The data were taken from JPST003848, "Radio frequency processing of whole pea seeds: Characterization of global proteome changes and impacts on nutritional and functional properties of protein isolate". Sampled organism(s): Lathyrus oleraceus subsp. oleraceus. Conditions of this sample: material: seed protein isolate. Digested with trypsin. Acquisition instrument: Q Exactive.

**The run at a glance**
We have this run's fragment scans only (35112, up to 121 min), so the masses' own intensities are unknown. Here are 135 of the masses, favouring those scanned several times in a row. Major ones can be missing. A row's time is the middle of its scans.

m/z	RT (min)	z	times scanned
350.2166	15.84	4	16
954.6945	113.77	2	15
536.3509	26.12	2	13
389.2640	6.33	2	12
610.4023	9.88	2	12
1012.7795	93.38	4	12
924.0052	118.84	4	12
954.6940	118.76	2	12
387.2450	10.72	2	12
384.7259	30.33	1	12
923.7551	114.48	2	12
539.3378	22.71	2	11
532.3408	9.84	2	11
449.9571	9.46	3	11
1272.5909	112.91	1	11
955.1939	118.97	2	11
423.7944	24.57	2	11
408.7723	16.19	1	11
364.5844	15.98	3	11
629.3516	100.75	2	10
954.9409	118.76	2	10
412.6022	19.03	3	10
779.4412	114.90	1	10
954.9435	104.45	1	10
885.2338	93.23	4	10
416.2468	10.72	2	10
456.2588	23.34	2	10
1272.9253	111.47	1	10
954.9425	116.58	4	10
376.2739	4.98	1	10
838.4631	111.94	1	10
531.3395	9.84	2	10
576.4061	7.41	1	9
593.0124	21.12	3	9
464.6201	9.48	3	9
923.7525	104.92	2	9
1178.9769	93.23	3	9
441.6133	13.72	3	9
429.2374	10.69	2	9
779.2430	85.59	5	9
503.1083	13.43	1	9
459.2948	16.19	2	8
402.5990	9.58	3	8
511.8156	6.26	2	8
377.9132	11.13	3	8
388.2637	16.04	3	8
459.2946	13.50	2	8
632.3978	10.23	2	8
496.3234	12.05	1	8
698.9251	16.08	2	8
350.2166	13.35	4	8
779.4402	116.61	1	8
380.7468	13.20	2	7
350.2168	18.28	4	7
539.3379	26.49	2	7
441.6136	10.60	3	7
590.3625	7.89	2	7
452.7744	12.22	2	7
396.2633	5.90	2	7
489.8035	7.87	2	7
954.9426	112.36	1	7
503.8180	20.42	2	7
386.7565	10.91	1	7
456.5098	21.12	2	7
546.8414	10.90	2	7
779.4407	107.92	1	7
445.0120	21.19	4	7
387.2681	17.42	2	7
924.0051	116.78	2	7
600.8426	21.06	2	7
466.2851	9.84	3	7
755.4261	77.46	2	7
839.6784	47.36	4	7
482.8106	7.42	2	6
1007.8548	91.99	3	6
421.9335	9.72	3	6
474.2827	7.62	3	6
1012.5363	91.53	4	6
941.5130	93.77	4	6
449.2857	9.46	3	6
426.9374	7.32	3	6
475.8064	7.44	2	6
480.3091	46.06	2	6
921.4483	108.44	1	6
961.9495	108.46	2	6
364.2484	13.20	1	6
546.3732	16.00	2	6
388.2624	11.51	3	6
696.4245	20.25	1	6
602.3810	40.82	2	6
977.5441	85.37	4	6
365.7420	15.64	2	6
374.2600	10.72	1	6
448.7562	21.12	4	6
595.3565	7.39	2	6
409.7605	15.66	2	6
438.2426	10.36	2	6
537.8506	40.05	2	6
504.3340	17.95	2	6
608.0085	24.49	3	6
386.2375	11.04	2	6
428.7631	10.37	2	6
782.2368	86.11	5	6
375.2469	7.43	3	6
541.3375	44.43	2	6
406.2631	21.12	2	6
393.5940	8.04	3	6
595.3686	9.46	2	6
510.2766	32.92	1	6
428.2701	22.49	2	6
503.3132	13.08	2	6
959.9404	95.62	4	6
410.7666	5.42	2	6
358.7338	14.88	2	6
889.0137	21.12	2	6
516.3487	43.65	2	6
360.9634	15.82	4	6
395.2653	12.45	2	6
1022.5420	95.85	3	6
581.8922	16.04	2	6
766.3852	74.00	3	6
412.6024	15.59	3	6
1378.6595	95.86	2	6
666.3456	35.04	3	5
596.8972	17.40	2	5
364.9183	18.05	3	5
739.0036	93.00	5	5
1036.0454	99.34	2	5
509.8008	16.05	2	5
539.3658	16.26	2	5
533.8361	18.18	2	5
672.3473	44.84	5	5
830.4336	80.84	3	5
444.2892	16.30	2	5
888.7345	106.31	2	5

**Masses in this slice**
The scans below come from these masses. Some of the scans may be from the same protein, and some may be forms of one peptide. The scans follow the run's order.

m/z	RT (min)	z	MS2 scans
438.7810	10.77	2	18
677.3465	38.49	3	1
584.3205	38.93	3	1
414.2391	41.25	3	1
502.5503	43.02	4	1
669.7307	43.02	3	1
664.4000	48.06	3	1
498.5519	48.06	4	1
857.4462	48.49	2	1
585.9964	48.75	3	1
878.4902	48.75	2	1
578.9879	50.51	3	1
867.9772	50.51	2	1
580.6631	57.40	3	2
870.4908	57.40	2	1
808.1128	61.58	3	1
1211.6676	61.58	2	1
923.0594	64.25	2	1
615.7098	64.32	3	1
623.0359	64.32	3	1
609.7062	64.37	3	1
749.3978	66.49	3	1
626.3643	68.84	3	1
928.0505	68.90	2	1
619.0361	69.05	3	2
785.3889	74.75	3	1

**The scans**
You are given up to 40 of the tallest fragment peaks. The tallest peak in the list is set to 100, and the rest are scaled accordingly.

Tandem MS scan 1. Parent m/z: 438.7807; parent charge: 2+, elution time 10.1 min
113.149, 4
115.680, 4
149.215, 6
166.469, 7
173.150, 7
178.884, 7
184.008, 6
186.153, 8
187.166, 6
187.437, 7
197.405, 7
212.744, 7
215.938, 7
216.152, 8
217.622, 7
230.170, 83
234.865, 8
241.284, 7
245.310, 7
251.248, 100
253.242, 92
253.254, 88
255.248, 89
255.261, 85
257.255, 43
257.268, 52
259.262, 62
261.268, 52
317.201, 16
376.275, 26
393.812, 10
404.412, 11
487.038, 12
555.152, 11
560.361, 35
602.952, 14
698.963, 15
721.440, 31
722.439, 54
Top hit: not identified

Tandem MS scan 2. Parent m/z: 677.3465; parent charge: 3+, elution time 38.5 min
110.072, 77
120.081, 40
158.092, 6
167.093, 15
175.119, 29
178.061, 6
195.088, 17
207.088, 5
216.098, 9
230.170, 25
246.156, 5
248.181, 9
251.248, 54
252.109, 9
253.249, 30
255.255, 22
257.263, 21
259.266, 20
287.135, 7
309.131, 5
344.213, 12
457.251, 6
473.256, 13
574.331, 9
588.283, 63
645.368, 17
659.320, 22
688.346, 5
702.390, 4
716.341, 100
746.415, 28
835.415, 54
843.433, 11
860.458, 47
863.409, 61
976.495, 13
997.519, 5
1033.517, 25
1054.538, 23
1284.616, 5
Top hit: [TMT6plex]-NEDAGFIGHNTATNIAR
ID confidence: very high
Peak annotations: 110.072 Imm-H, 120.081 Imm-F, 158.092 y_1-NH3+, 167.093 internal GH-CO, 175.119 y_1+, 195.088 internal GH, 216.098 internal NT, 230.170 whole tag, 246.156 y_2+, 252.109 internal HN, 287.135 internal NTA, 309.131 internal GHN, 344.213 b_1+, 473.256 b_2+, 574.331 y_5+, 588.283 b_3+, 645.368 y_6+, 659.320 b_4+, 688.346 a_5+, 716.341 b_5+, 746.415 y_7+, 835.415 a_6+, 843.433 y_8-NH3+, 860.458 y_8+, 863.409 b_6+, 976.495 b_7+, 997.519 y_9+, 1033.517 b_8+, 1054.538 y_10+, 1284.616 b_10+

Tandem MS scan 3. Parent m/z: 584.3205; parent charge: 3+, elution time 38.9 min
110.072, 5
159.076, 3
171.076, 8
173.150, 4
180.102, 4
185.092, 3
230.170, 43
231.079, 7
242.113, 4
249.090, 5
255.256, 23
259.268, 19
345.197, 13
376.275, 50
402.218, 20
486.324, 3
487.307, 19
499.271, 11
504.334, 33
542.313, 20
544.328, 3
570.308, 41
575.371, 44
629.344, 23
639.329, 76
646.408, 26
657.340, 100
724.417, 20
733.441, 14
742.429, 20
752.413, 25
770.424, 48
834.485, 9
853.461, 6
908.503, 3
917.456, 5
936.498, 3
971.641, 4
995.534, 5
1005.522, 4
Top hit: [TMT6plex]-DGPASLM[Oxidation]TSAAQK[TMT6plex]
ID confidence: very high
Peak annotations: 159.076 internal AS, 230.170 whole tag, 231.079 internal M[Oxidation]T-H2O, 249.090 internal M[Oxidation]T, 345.197 b_1+, 376.275 y_1+, 402.218 b_2+, 486.324 y_2-H2O+, 487.307 y_2-NH3+, 499.271 b_3+, 504.334 y_2+, 542.313 a_4+, 570.308 b_4+, 575.371 y_3+, 629.344 a_5+, 639.329 b_5-H2O+, 646.408 y_4+, 657.340 b_5+, 733.441 y_5+, 742.429 a_6+, 752.413 b_6-H2O+, 770.424 b_6+, 834.485 y_6+, 853.461 b_7-CH4SO+, 917.456 b_7+

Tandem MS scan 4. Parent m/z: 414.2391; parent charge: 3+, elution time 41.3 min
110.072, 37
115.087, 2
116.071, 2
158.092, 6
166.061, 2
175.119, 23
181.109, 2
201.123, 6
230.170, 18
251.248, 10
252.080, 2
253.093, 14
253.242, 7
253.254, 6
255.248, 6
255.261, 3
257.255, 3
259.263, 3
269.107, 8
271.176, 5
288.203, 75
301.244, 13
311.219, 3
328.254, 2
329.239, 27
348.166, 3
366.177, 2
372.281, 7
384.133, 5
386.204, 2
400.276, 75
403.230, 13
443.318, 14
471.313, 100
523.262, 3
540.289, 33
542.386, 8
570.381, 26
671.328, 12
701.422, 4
Top hit: [TMT6plex]-VAAVMHDLR
ID confidence: very high
Peak annotations: 110.072 Imm-H, 158.092 y_1-NH3+, 175.119 y_1+, 230.170 whole tag, 253.093 internal HD, 269.107 internal MH, 271.176 y_2-NH3+, 288.203 y_2+, 301.244 a_1+, 329.239 b_1+, 366.177 internal HDL, 372.281 a_2+, 384.133 internal MHD, 386.204 y_3-NH3+, 400.276 b_2+, 403.230 y_3+, 443.318 a_3+, 471.313 b_3+, 523.262 y_4-NH3+, 540.289 y_4+, 542.386 a_4+, 570.381 b_4+, 671.328 y_5+, 701.422 b_5+

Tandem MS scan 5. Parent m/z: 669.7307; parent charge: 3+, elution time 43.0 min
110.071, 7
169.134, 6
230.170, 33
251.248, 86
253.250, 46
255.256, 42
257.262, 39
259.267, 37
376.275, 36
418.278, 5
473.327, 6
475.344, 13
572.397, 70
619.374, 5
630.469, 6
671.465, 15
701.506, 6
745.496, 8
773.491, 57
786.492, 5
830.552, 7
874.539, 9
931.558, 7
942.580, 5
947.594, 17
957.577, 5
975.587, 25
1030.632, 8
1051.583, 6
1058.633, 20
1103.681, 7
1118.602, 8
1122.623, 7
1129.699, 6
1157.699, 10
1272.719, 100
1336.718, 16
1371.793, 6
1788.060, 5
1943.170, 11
Top hit: [TMT6plex]-AK[TMT6plex]DTTM[Oxidation]VDVPVK[TMT6plex]
ID confidence: very high
Peak annotations: 230.170 whole tag, 376.275 y_1+, 475.344 y_2+, 572.397 y_3+, 630.469 a_2+, 671.465 y_4+, 745.496 a_3+, 773.491 b_3+, 786.492 y_5+, 874.539 b_4+, 947.594 a_5+, 957.577 b_5-H2O+, 975.587 b_5+, 1122.623 b_6+, 1157.699 b_7-CH4SO+, 1272.719 b_8-CH4SO+, 1336.718 b_8+, 1371.793 b_9-CH4SO+

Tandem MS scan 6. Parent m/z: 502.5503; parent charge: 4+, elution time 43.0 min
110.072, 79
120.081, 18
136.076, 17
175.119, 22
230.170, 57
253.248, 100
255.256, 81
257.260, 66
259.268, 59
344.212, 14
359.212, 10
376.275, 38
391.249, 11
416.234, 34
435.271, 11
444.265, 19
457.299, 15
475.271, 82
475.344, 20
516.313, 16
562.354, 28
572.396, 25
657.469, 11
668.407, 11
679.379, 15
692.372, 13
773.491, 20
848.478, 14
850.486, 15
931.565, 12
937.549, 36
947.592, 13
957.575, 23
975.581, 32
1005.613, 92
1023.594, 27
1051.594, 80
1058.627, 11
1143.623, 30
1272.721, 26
Same neutral mass as scan 5, at another charge and at about the same time. Recurring here: scan 5's b_3+, b_5+, y_1+, y_2+ and y_3+.
Top hit: [TMT6plex]-AK[TMT6plex]DTTM[Oxidation]VDVPVK[TMT6plex]
ID confidence: high
Peak annotations: 230.170 whole tag, 376.275 y_1+, 475.344 y_2+, 572.396 y_3+, 773.491 b_3+, 947.592 a_5+, 957.575 b_5-H2O+, 975.581 b_5+, 1058.627 b_6-CH4SO+, 1272.721 b_8-CH4SO+
Likely co-fragmented peptide: [TMT6plex]-RFYLAGNHEQEFLR, 4+, precursor 503.02. Ions: 175.119 y_1+, 435.271 y_3+, 692.372 y_5+, 937.549 b_6+, 1051.594 b_7+

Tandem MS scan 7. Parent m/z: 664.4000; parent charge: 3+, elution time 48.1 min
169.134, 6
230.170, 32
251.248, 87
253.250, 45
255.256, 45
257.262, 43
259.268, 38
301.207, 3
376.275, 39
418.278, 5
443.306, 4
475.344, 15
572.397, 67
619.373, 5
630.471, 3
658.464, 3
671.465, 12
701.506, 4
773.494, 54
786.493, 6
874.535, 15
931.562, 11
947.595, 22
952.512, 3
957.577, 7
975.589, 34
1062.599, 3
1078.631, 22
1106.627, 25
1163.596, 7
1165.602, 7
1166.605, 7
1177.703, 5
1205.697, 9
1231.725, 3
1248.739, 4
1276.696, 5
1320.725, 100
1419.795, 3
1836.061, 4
Compared with scan 5, the neutral mass is about 15.99 Da lighter. Recurring here: scan 5's b_3+, b_4+, b_5+, y_1+, y_2+, y_3+, y_4+ and y_5+. Shifted by that mass: scan 5's b_6+ to 1106.627, b_8+ to 1320.725.
Top hit: [TMT6plex]-AK[TMT6plex]DTTMVDVPVK[TMT6plex]
ID confidence: very high
Peak annotations: 230.170 whole tag, 301.207 b_1+, 376.275 y_1+, 475.344 y_2+, 572.397 y_3+, 630.471 a_2+, 658.464 b_2+, 671.465 y_4+, 773.494 b_3+, 786.493 y_5+, 874.535 b_4+, 947.595 a_5+, 957.577 b_5-H2O+, 975.589 b_5+, 1078.631 a_6+, 1106.627 b_6+, 1177.703 a_7+, 1205.697 b_7+, 1320.725 b_8+, 1419.795 b_9+

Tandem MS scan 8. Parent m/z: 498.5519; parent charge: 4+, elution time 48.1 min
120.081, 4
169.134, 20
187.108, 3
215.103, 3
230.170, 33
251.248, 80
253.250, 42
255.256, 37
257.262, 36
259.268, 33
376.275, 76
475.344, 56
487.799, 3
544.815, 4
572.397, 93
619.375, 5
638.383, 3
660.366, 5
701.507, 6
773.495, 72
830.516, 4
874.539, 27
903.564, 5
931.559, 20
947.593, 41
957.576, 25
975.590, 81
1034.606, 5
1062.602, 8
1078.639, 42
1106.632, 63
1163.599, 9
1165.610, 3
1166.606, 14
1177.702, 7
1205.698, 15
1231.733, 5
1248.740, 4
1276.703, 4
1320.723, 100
Same neutral mass as scan 7, in a different charge state and at about the same time. Recurring here: scan 7's b_4+, b_5+, b_6+, b_7+, b_8+, y_1+, y_2+ and y_3+.
Top hit: [TMT6plex]-AK[TMT6plex]DTTMVDVPVK[TMT6plex]
ID confidence: very high
Peak annotations: 187.108 internal VD-CO, 215.103 internal VD, 230.170 whole tag, 376.275 y_1+, 475.344 y_2+, 544.815 b_6-H2O++, 572.397 y_3+, 773.495 b_3+, 874.539 b_4+, 947.593 a_5+, 957.576 b_5-H2O+, 975.590 b_5+, 1078.639 a_6+, 1106.632 b_6+, 1177.702 a_7+, 1205.698 b_7+, 1320.723 b_8+

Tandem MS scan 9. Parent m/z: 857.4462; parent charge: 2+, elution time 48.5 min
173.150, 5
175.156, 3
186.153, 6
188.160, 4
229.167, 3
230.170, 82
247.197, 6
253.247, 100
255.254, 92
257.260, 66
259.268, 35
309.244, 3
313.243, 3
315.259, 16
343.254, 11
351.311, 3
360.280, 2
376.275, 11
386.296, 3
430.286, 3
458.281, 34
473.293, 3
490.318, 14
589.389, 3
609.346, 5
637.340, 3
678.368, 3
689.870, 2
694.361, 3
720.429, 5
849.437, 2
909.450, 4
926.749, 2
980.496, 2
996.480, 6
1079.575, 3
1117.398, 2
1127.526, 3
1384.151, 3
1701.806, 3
Top hit: not identified

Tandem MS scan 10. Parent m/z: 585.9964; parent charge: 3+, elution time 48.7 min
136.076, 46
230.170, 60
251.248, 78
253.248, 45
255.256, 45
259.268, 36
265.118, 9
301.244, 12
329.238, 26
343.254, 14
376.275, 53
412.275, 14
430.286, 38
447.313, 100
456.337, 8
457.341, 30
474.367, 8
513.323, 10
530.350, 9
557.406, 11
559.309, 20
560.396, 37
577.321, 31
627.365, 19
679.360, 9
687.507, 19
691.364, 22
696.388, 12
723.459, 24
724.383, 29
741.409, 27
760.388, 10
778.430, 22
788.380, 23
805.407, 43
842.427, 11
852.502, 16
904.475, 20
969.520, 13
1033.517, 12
Top hit: [TMT6plex]-VTM[Oxidation]NNVEYLAK[TMT6plex]
ID confidence: very high
Peak annotations: 136.076 Imm-Y, 230.170 whole tag, 301.244 a_1+, 329.238 b_1+, 376.275 y_1+, 412.275 b_2-H2O+, 430.286 b_2+, 447.313 y_2+, 513.323 b_3-CH4SO+, 559.309 b_3-H2O+, 560.396 y_3+, 577.321 b_3+, 627.365 b_4-CH4SO+, 691.364 b_4+, 723.459 y_4+, 741.409 b_5-CH4SO+, 788.380 b_5-NH3+, 805.407 b_5+, 852.502 y_5+, 904.475 b_6+, 969.520 b_7-CH4SO+, 1033.517 b_7+

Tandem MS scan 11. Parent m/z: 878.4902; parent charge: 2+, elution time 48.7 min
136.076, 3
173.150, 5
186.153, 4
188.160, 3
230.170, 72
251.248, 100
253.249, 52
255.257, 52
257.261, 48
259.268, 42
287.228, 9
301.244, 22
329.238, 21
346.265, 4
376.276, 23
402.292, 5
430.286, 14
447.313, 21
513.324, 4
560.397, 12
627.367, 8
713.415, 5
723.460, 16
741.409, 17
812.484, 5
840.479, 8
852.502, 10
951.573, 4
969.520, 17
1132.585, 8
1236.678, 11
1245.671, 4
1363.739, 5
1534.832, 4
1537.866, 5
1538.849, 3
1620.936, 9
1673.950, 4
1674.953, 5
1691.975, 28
Same neutral mass as scan 10, in a different charge state and at about the same time. Shared peaks include that scan's b_1+, b_2+, y_1+, y_2+, y_3+, y_4+ and y_5+.
Top hit: [TMT6plex]-VTM[Oxidation]NNVEYLAK[TMT6plex]
ID confidence: very high
Peak annotations: 136.076 Imm-Y, 230.170 whole tag, 301.244 a_1+, 329.238 b_1+, 376.276 y_1+, 402.292 a_2+, 430.286 b_2+, 447.313 y_2+, 513.324 b_3-CH4SO+, 560.397 y_3+, 627.367 b_4-CH4SO+, 723.460 y_4+, 741.409 b_5-CH4SO+, 840.479 b_6-CH4SO+, 852.502 y_5+, 951.573 y_6+, 969.520 b_7-CH4SO+, 1132.585 b_8-CH4SO+, 1245.671 b_9-CH4SO+, 1363.739 y_10-CH4SO+

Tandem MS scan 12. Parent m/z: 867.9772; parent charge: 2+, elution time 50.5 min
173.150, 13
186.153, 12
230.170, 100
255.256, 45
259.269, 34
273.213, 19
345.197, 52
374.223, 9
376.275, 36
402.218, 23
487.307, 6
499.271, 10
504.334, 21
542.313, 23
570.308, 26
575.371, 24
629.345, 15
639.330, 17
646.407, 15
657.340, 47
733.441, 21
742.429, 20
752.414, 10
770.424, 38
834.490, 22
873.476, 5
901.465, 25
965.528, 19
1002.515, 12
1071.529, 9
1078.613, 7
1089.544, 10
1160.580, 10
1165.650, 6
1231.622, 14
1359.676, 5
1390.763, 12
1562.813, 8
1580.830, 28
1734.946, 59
Compared with scan 3, the neutral mass is about 16.00 Da lighter. Recurring here: that scan's b_5+, b_6+, y_1+, y_2+, y_3+, y_4+, y_5+ and y_6+. Moved by the same mass: scan 3's b_7+ to 901.465.
Top hit: [TMT6plex]-DGPASLMTSAAQK[TMT6plex]
ID confidence: very high
Peak annotations: 230.170 whole tag, 345.197 b_1+, 374.223 a_2+, 376.275 y_1+, 402.218 b_2+, 487.307 y_2-NH3+, 499.271 b_3+, 504.334 y_2+, 542.313 a_4+, 570.308 b_4+, 575.371 y_3+, 629.345 a_5+, 639.330 b_5-H2O+, 646.407 y_4+, 657.340 b_5+, 733.441 y_5+, 742.429 a_6+, 752.414 b_6-H2O+, 770.424 b_6+, 834.490 y_6+, 873.476 a_7+, 901.465 b_7+, 965.528 y_7+, 1002.515 b_8+, 1071.529 b_9-H2O+, 1078.613 y_8+, 1089.544 b_9+, 1160.580 b_10+, 1165.650 y_9+, 1231.622 b_11+, 1359.676 b_12+, 1390.763 y_12+, 1734.946 p+

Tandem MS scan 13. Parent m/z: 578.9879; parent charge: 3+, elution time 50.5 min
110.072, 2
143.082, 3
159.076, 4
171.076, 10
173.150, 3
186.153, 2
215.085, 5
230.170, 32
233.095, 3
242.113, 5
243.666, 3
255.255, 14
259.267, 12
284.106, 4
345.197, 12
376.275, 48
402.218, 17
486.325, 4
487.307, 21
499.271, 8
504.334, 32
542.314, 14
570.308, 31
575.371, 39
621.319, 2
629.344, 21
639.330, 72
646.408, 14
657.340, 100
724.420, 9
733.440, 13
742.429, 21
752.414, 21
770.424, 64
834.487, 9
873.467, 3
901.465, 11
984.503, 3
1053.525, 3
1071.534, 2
The same neutral mass as scan 12, in a different charge state and at about the same time. Recurring here: scan 12's b_6+, b_7+, y_1+, y_2+, y_3+, y_4+, y_5+ and y_6+.
Top hit: [TMT6plex]-DGPASLMTSAAQK[TMT6plex]
ID confidence: very high
Peak annotations: 143.082 internal AA, 159.076 internal AS, 215.085 internal MT-H2O, 230.170 whole tag, 233.095 internal MT, 345.197 b_1+, 376.275 y_1+, 402.218 b_2+, 486.325 y_2-H2O+, 487.307 y_2-NH3+, 499.271 b_3+, 504.334 y_2+, 542.314 a_4+, 570.308 b_4+, 575.371 y_3+, 629.344 a_5+, 639.330 b_5-H2O+, 646.408 y_4+, 657.340 b_5+, 733.440 y_5+, 742.429 a_6+, 752.414 b_6-H2O+, 770.424 b_6+, 834.487 y_6+, 873.467 a_7+, 901.465 b_7+, 984.503 b_8-H2O+, 1071.534 b_9-H2O+

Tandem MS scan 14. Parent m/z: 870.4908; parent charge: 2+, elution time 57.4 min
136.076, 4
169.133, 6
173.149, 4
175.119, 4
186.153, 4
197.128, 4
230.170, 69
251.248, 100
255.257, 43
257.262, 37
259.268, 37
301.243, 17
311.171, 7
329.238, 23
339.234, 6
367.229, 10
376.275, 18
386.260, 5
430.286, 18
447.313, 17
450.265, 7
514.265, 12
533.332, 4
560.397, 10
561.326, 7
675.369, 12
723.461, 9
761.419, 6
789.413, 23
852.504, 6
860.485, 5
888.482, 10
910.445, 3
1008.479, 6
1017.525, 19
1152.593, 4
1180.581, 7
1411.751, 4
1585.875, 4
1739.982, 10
Against scan 11, this peptide measures about 16.00 Da lighter. Shared peaks include scan 11's b_1+, b_2+, y_1+, y_2+, y_3+, y_4+ and y_5+.
Top hit: [TMT6plex]-VTMNNVEYLAK[TMT6plex]
ID confidence: very high
Peak annotations: 136.076 Imm-Y, 230.170 whole tag, 301.243 a_1+, 329.238 b_1+, 376.275 y_1+, 430.286 b_2+, 447.313 y_2+, 533.332 a_3+, 560.397 y_3+, 561.326 b_3+, 675.369 b_4+, 723.461 y_4+, 761.419 a_5+, 789.413 b_5+, 852.504 y_5+, 860.485 a_6+, 888.482 b_6+, 1017.525 b_7+, 1152.593 a_8+, 1180.581 b_8+, 1411.751 y_10+, 1739.982 p+

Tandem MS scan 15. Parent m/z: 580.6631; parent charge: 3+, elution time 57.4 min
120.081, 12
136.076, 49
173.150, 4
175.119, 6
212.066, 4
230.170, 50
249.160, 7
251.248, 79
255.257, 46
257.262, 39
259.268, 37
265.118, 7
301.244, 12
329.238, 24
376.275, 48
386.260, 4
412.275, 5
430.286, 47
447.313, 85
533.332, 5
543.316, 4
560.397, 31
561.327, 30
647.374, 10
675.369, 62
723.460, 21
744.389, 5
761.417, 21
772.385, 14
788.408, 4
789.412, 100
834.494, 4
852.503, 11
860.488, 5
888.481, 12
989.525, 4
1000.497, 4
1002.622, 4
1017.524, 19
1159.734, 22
Same neutral mass as scan 14, at another charge and at about the same time. Shared peaks include scan 14's b_5+, b_6+, b_7+, y_1+, y_2+, y_3+, y_4+ and y_5+.
Top hit: [TMT6plex]-VTMNNVEYLAK[TMT6plex]
ID confidence: very high
Peak annotations: 136.076 Imm-Y, 230.170 whole tag, 301.244 a_1+, 329.238 b_1+, 376.275 y_1+, 412.275 b_2-H2O+, 430.286 b_2+, 447.313 y_2+, 533.332 a_3+, 543.316 b_3-H2O+, 560.397 y_3+, 561.327 b_3+, 647.374 a_4+, 675.369 b_4+, 723.460 y_4+, 761.417 a_5+, 772.385 b_5-NH3+, 789.412 b_5+, 834.494 y_5-H2O+, 852.503 y_5+, 860.488 a_6+, 888.481 b_6+, 989.525 a_7+, 1000.497 b_7-NH3+, 1017.524 b_7+

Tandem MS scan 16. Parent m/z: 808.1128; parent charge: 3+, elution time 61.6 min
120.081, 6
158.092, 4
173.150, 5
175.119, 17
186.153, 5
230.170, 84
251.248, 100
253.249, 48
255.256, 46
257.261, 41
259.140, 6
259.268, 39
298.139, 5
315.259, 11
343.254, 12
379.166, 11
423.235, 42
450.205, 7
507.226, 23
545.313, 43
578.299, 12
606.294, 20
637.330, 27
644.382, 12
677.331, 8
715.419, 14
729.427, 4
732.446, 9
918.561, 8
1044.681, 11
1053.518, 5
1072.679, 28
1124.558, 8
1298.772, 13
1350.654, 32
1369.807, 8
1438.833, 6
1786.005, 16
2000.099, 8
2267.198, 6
Top hit: [TMT6plex]-ISDVAK[TMT6plex]PEASLTDVDFTR
ID confidence: very high
Peak annotations: 120.081 Imm-F, 158.092 y_1-NH3+, 175.119 y_1+, 230.170 whole tag, 259.140 y_2-NH3+, 298.139 internal PEA, 315.259 a_1+, 343.254 b_1+, 423.235 y_3+, 545.313 b_3+, 637.330 y_5+, 644.382 b_4+, 715.419 b_5+, 1044.681 a_6+, 1053.518 y_9+, 1072.679 b_6+, 1124.558 y_10+, 1298.772 b_8+, 1350.654 y_12+, 1369.807 b_9+, 1438.833 b_10-H2O+, 1786.005 b_13+, 2000.099 b_15+

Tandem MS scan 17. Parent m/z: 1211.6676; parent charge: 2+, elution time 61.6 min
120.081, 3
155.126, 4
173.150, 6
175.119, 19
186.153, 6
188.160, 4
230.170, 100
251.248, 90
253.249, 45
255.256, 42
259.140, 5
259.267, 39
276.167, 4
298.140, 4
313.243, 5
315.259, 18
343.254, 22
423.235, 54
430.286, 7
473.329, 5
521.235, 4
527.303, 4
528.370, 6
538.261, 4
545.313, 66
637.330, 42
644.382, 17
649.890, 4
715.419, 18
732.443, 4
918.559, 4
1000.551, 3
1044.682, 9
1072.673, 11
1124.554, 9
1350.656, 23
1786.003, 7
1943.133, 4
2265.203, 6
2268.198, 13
The same neutral mass as scan 16, in a different charge state and at about the same time. Shared peaks include scan 16's b_5+, b_6+, b_13+, y_1+, y_3+, y_5+, y_10+ and y_12+.
Top hit: [TMT6plex]-ISDVAK[TMT6plex]PEASLTDVDFTR
ID confidence: very high
Peak annotations: 120.081 Imm-F, 175.119 y_1+, 230.170 whole tag, 259.140 y_2-NH3+, 276.167 y_2+, 298.140 internal PEA, 315.259 a_1+, 343.254 b_1+, 423.235 y_3+, 430.286 b_2+, 521.235 y_4-NH3+, 527.303 b_3-H2O+, 528.370 internal VAK[TMT6plex], 538.261 y_4+, 545.313 b_3+, 637.330 y_5+, 644.382 b_4+, 715.419 b_5+, 1000.551 b_15++, 1044.682 a_6+, 1072.673 b_6+, 1124.554 y_10+, 1350.656 y_12+, 1786.003 b_13+

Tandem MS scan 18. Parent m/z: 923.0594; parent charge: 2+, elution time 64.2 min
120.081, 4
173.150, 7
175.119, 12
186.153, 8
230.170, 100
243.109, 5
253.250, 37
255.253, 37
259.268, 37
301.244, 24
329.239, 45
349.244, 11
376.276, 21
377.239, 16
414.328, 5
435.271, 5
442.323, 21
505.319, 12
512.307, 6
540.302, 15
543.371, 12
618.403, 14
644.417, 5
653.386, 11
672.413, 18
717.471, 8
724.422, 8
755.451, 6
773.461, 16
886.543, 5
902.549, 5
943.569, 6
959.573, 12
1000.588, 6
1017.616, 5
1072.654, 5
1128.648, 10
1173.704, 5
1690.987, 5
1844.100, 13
Top hit: [TMT6plex]-VITETLGGQVLEK[TMT6plex]
ID confidence: very high
Peak annotations: 230.170 whole tag, 243.109 internal GGQ, 301.244 a_1+, 329.239 b_1+, 376.276 y_1+, 414.328 a_2+, 442.323 b_2+, 505.319 y_2+, 543.371 b_3+, 618.403 y_3+, 644.417 a_4+, 672.413 b_4+, 717.471 y_4+, 755.451 b_5-H2O+, 773.461 b_5+, 886.543 b_6+, 902.549 y_6+, 943.569 b_7+, 959.573 y_7+, 1000.588 b_8+, 1072.654 y_8+, 1128.648 b_9+, 1173.704 y_9+

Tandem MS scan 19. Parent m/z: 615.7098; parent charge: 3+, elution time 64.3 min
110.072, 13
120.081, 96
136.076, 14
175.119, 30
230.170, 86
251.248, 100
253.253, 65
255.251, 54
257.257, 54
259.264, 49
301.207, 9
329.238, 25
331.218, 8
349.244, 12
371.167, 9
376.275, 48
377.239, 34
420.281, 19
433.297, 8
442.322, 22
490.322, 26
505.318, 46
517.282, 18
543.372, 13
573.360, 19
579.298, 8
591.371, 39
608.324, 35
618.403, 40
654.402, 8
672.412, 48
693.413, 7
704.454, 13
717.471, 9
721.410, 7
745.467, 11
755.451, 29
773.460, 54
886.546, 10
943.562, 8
Same neutral mass as scan 18, at another charge and at about the same time. Shared peaks include that scan's b_4+, b_5+, b_6+, b_7+, y_1+, y_2+, y_3+ and y_4+.
Top hit: [TMT6plex]-VITETLGGQVLEK[TMT6plex]
ID confidence: very high
Peak annotations: 230.170 whole tag, 329.238 b_1+, 376.275 y_1+, 442.322 b_2+, 505.318 y_2+, 543.372 b_3+, 618.403 y_3+, 654.402 b_4-H2O+, 672.412 b_4+, 717.471 y_4+, 745.467 a_5+, 755.451 b_5-H2O+, 773.460 b_5+, 886.546 b_6+, 943.562 b_7+

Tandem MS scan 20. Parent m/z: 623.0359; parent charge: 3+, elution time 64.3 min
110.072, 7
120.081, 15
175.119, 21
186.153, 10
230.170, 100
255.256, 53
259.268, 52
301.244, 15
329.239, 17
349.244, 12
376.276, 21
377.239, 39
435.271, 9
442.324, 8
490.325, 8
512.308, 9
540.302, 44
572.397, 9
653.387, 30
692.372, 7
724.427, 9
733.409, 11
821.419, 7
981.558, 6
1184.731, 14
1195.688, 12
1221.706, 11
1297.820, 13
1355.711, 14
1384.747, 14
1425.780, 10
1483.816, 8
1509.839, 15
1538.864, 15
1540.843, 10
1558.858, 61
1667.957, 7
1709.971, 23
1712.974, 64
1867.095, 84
Top hit: [TMT6plex]-VITETLGGQVLEK[TMT6plex] plus a sodium ion in place of a proton (+21.982 Da), site not determined
ID confidence: low
Peak annotations: 230.170 whole tag, 301.244 a_1+, 329.239 b_1+, 376.276 y_1+, 442.324 b_2+, 981.558 y_7+, 1195.688 y_9+, 1425.780 y_11+, 1538.864 y_12+, 1867.095 p+

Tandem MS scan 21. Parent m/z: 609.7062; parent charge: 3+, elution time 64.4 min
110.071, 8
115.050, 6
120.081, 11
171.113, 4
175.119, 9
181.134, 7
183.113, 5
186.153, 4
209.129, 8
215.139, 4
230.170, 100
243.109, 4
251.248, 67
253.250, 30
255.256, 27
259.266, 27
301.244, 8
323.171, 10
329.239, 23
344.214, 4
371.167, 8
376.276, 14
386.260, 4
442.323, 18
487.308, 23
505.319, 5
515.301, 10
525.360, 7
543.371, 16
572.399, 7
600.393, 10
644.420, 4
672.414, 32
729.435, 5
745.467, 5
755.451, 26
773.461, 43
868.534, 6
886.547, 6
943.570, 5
Relative to scan 18, the neutral mass is about 18.01 Da lighter. Recurring here: scan 18's b_1+, b_2+, b_3+, b_4+, b_5+, b_6+, b_7+ and y_1+. Moved by the same mass: scan 18's y_2+ to 487.308, y_3+ to 600.393.
Top hit: [TMT6plex]-VITETLGGQVLE[Dehydrated]K[TMT6plex]
ID confidence: moderate
Peak annotations: 230.170 whole tag, 243.109 internal GGQ, 301.244 a_1+, 329.239 b_1+, 376.276 y_1+, 442.323 b_2+, 487.308 y_2+, 525.360 b_3-H2O+, 543.371 b_3+, 600.393 y_3+, 644.420 a_4+, 672.414 b_4+, 745.467 a_5+, 755.451 b_5-H2O+, 773.461 b_5+, 868.534 b_6-H2O+, 886.547 b_6+, 943.570 b_7+

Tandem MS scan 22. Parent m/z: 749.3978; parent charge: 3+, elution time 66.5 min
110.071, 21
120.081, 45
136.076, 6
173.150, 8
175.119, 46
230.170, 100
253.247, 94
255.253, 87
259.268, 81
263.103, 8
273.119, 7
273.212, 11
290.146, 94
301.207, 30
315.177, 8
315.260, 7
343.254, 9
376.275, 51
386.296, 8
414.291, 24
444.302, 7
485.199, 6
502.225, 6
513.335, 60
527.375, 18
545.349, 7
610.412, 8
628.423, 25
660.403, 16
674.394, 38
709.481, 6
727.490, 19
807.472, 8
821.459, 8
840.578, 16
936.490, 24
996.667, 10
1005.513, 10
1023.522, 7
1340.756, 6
Top hit: [TMT6plex]-ITTEFDSESTVFFHK[TMT6plex]
ID confidence: very high
Peak annotations: 110.071 Imm-H, 120.081 Imm-F, 230.170 whole tag, 315.260 a_1+, 343.254 b_1+, 376.275 y_1+, 444.302 b_2+, 513.335 y_2+, 545.349 b_3+, 660.403 y_3+, 674.394 b_4+, 807.472 y_4+, 821.459 b_5+, 936.490 b_6+, 1005.513 b_7-H2O+, 1023.522 b_7+

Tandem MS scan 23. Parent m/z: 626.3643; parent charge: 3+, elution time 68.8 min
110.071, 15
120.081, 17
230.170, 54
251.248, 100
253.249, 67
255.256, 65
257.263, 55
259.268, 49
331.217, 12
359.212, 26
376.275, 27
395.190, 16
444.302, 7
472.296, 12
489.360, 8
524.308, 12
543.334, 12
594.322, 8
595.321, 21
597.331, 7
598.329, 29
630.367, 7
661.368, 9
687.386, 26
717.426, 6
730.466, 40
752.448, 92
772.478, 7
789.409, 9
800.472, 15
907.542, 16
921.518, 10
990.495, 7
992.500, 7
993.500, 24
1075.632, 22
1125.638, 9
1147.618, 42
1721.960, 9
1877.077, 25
Top hit: [TMT6plex]-EIASGIIPDPGSLK[TMT6plex], carrying a sodium ion in place of a proton (+21.982 Da) at an undetermined site
ID confidence: high
Peak annotations: 230.170 whole tag, 331.217 a_1+, 359.212 b_1+, 376.275 y_1+, 444.302 a_2+, 472.296 b_2+, 489.360 y_2+, 543.334 b_3+, 630.367 b_4+, 687.386 b_5+, 730.466 y_5+, 772.478 a_6+, 800.472 b_6+, 1147.618 b_9+, 1877.077 p+

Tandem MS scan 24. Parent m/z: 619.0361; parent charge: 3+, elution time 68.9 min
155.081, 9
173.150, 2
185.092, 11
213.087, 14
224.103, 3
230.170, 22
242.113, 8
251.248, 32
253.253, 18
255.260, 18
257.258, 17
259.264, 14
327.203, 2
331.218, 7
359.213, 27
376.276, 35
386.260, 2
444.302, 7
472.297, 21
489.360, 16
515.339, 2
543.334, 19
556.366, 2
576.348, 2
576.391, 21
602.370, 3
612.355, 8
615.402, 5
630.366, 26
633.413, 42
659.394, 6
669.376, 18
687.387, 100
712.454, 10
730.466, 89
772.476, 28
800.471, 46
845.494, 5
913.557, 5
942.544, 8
Against scan 23, this peptide measures about 21.98 Da lighter. Shared peaks include scan 23's b_2+, b_3+, b_4+, b_5+, b_6+, y_1+, y_2+ and y_5+.
Top hit: [TMT6plex]-EIASGIIPDPGSLK[TMT6plex]
ID confidence: very high
Peak annotations: 155.081 internal PG, 185.092 internal PD-CO, 213.087 internal PD, 224.103 internal PGS-H2O, 230.170 whole tag, 242.113 internal PGS, 331.218 a_1+, 359.213 b_1+, 376.276 y_1+, 444.302 a_2+, 472.297 b_2+, 489.360 y_2+, 515.339 a_3+, 543.334 b_3+, 576.348 y_9-NH3++, 576.391 y_3+, 602.370 a_4+, 612.355 b_4-H2O+, 615.402 y_4-H2O+, 630.366 b_4+, 633.413 y_4+, 659.394 a_5+, 669.376 b_5-H2O+, 687.387 b_5+, 712.454 y_5-H2O+, 730.466 y_5+, 772.476 a_6+, 800.471 b_6+, 845.494 y_6+, 913.557 b_7+, 942.544 y_7+

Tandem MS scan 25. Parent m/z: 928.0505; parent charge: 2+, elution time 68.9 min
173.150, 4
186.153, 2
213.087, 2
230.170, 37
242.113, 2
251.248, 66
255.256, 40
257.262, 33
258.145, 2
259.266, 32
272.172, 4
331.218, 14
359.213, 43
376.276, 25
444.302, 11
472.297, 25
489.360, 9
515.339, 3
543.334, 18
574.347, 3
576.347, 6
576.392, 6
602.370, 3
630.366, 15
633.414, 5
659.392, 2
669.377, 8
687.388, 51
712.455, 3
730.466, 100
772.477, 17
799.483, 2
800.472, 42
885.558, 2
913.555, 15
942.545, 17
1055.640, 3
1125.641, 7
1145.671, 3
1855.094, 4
The same neutral mass as scan 24, in a different charge state and at about the same time. Shared peaks include that scan's b_6+, b_7+, y_1+, y_2+, y_3+, y_4+, y_5+ and y_7+.
Top hit: [TMT6plex]-EIASGIIPDPGSLK[TMT6plex]
ID confidence: very high
Peak annotations: 213.087 internal PD, 230.170 whole tag, 242.113 internal PGS, 258.145 internal SGI, 331.218 a_1+, 359.213 b_1+, 376.276 y_1+, 444.302 a_2+, 472.297 b_2+, 489.360 y_2+, 515.339 a_3+, 543.334 b_3+, 576.347 y_9-NH3++, 576.392 y_3+, 602.370 a_4+, 630.366 b_4+, 633.414 y_4+, 659.392 a_5+, 669.377 b_5-H2O+, 687.388 b_5+, 712.455 y_5-H2O+, 730.466 y_5+, 772.477 a_6+, 800.472 b_6+, 885.558 a_7+, 913.555 b_7+, 942.545 y_7+, 1125.641 b_9+, 1855.094 p+

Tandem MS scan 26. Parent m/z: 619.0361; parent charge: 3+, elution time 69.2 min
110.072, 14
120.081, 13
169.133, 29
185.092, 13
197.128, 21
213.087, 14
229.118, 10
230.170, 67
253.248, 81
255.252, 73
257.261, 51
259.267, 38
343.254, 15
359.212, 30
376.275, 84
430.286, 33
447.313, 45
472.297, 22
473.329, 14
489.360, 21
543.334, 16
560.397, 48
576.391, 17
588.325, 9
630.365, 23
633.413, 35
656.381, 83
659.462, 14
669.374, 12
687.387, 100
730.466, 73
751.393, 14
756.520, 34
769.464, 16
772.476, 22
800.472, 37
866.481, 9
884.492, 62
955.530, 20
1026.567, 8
Same precursor as scan 24 and at about the same time. The peaks in common include that scan's b_4+, b_5+, b_6+, y_1+, y_2+, y_3+, y_4+ and y_5+.
Top hit: [TMT6plex]-EIASGIIPDPGSLK[TMT6plex]
ID confidence: very high
Peak annotations: 230.170 whole tag, 359.212 b_1+, 376.275 y_1+, 472.297 b_2+, 489.360 y_2+, 543.334 b_3+, 576.391 y_3+, 630.365 b_4+, 633.413 y_4+, 669.374 b_5-H2O+, 687.387 b_5+, 730.466 y_5+, 772.476 a_6+, 800.472 b_6+
Likely co-fragmented peptide: [TMT6plex]-LSPELDAAAPVLAK[TMT6plex], 3+, precursor 618.38. Ions: 430.286 b_2+, 447.313 y_2+, 560.397 y_3+, 656.381 b_4+, 659.462 y_4+, 756.520 y_5+, 769.464 b_5+, 884.492 b_6+, 955.530 b_7+, 1026.567 b_8+

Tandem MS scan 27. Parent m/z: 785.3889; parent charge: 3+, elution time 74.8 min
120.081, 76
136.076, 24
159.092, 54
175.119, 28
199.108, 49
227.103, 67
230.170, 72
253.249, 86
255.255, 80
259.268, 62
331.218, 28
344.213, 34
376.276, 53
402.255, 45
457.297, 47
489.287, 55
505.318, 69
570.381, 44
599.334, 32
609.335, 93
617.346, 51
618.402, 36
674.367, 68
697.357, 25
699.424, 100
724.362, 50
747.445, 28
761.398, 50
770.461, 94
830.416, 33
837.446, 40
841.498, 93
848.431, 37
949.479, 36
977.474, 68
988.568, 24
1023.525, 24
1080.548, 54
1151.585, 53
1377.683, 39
Top hit: [TMT6plex]-TASQGSSEPEAGWLDLFSSR
ID confidence: very high
Peak annotations: 120.081 Imm-F, 159.092 Imm-W, 175.119 y_1+, 199.108 internal EP-CO, 227.103 internal EP, 230.170 whole tag, 331.218 b_1+, 402.255 b_2+, 489.287 b_3+, 599.334 b_4-H2O+, 609.335 y_5+, 617.346 b_4+, 674.367 b_5+, 724.362 y_6+, 761.398 b_6+, 830.416 b_7-H2O+, 837.446 y_7+, 848.431 b_7+, 949.479 a_8+, 977.474 b_8+, 1023.525 y_8+, 1080.548 y_9+, 1151.585 y_10+, 1377.683 y_12+
Likely co-fragmented peptide: [TMT6plex]-NILEAAFNTNYEEIEK[TMT6plex], 3+, precursor 786.09. Ions: 376.276 y_1+, 457.297 b_2+, 505.318 y_2+, 570.381 b_3+, 618.402 y_3+, 699.424 b_4+, 747.445 y_4+, 770.461 b_5+, 841.498 b_6+, 988.568 b_7+

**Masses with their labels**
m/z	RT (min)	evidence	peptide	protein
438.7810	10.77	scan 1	unlabelled	-
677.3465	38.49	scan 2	[TMT6plex]-NEDAGFIGHNTATNIAR	SMP domain-containing protein (A0A9D4X228)
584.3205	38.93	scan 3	[TMT6plex]-DGPASLM[Oxidation]TSAAQK[TMT6plex]	SMP domain-containing protein (A0A9D4X228)
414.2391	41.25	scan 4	[TMT6plex]-VAAVMHDLR	Major facilitator superfamily (MFS) profile domain-containing protein (A0A9D5BGL9)
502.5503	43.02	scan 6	[TMT6plex]-AK[TMT6plex]DTTM[Oxidation]VDVPVK[TMT6plex]	Water stress and hypersensitive response domain-containing protein (A0A9D5AWM0)
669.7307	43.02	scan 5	[TMT6plex]-AK[TMT6plex]DTTM[Oxidation]VDVPVK[TMT6plex]	Water stress and hypersensitive response domain-containing protein (A0A9D5AWM0)
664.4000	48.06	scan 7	[TMT6plex]-AK[TMT6plex]DTTMVDVPVK[TMT6plex]	Water stress and hypersensitive response domain-containing protein (A0A9D5AWM0)
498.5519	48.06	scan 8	[TMT6plex]-AK[TMT6plex]DTTMVDVPVK[TMT6plex]	Water stress and hypersensitive response domain-containing protein (A0A9D5AWM0)
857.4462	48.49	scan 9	unlabelled	-
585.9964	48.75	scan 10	[TMT6plex]-VTM[Oxidation]NNVEYLAK[TMT6plex]	Water stress and hypersensitive response domain-containing protein (A0A9D5AWM0)
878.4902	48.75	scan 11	[TMT6plex]-VTM[Oxidation]NNVEYLAK[TMT6plex]	Water stress and hypersensitive response domain-containing protein (A0A9D5AWM0)
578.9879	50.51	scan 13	[TMT6plex]-DGPASLMTSAAQK[TMT6plex]	SMP domain-containing protein (A0A9D4X228)
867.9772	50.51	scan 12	[TMT6plex]-DGPASLMTSAAQK[TMT6plex]	SMP domain-containing protein (A0A9D4X228)
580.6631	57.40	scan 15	[TMT6plex]-VTMNNVEYLAK[TMT6plex]	Water stress and hypersensitive response domain-containing protein (A0A9D5AWM0)
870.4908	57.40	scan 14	[TMT6plex]-VTMNNVEYLAK[TMT6plex]	Water stress and hypersensitive response domain-containing protein (A0A9D5AWM0)
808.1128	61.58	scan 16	[TMT6plex]-ISDVAK[TMT6plex]PEASLTDVDFTR	Water stress and hypersensitive response domain-containing protein (A0A9D5AWM0)
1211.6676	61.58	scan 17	[TMT6plex]-ISDVAK[TMT6plex]PEASLTDVDFTR	Water stress and hypersensitive response domain-containing protein (A0A9D5AWM0)
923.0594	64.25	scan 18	[TMT6plex]-VITETLGGQVLEK[TMT6plex]	SMP domain-containing protein (A0A9D4X228)
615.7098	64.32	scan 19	[TMT6plex]-VITETLGGQVLEK[TMT6plex]	SMP domain-containing protein (A0A9D4X228)
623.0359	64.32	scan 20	[TMT6plex]-VITETLGGQVLEK[TMT6plex], carrying a sodium ion in place of a proton (+21.982 Da) at an undetermined site (only a guess)	SMP domain-containing protein (A0A9D4X228), if the peptide is right
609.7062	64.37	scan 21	[TMT6plex]-VITETLGGQVLE[Dehydrated]K[TMT6plex] (uncertain)	SMP domain-containing protein (A0A9D4X228), if the peptide is right
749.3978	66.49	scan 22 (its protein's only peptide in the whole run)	[TMT6plex]-ITTEFDSESTVFFHK[TMT6plex]	OEP37 (rests on one peptide)
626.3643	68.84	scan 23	[TMT6plex]-EIASGIIPDPGSLK[TMT6plex] and a sodium ion in place of a proton (+21.982 Da), position not fixed by the fragments	Water stress and hypersensitive response domain-containing protein (A0A9D5AWM0)
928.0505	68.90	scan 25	[TMT6plex]-EIASGIIPDPGSLK[TMT6plex]	Water stress and hypersensitive response domain-containing protein (A0A9D5AWM0)
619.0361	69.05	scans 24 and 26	[TMT6plex]-EIASGIIPDPGSLK[TMT6plex]	Water stress and hypersensitive response domain-containing protein (A0A9D5AWM0)
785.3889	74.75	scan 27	[TMT6plex]-TASQGSSEPEAGWLDLFSSR	Major facilitator superfamily (MFS) profile domain-containing protein (A0A9D5BGL9)

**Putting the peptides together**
- Scans 2, 3, 12, 13, 18 and 19: 3 peptides of SMP domain-containing protein (KIW84_056655, A0A9D4X228). These scans cover residues 53-82 and 98-110 of its 125 residues. Scans 20 and 21 may belong here too.
- Scans 4 and 27: 2 peptides of Major facilitator superfamily (MFS) profile domain-containing protein (KIW84_012097, A0A9D5BGL9). These scans cover residues 317-345 of its 550 residues.
- Scans 5, 6, 7, 8, 10, 11, 14, 15, 16, 17, 23, 24, 25 and 26: 4 peptides of Water stress and hypersensitive response domain-containing protein (KIW84_045346, A0A9D5AWM0). These scans cover residues 16-44 and 70-95 of its 148 residues.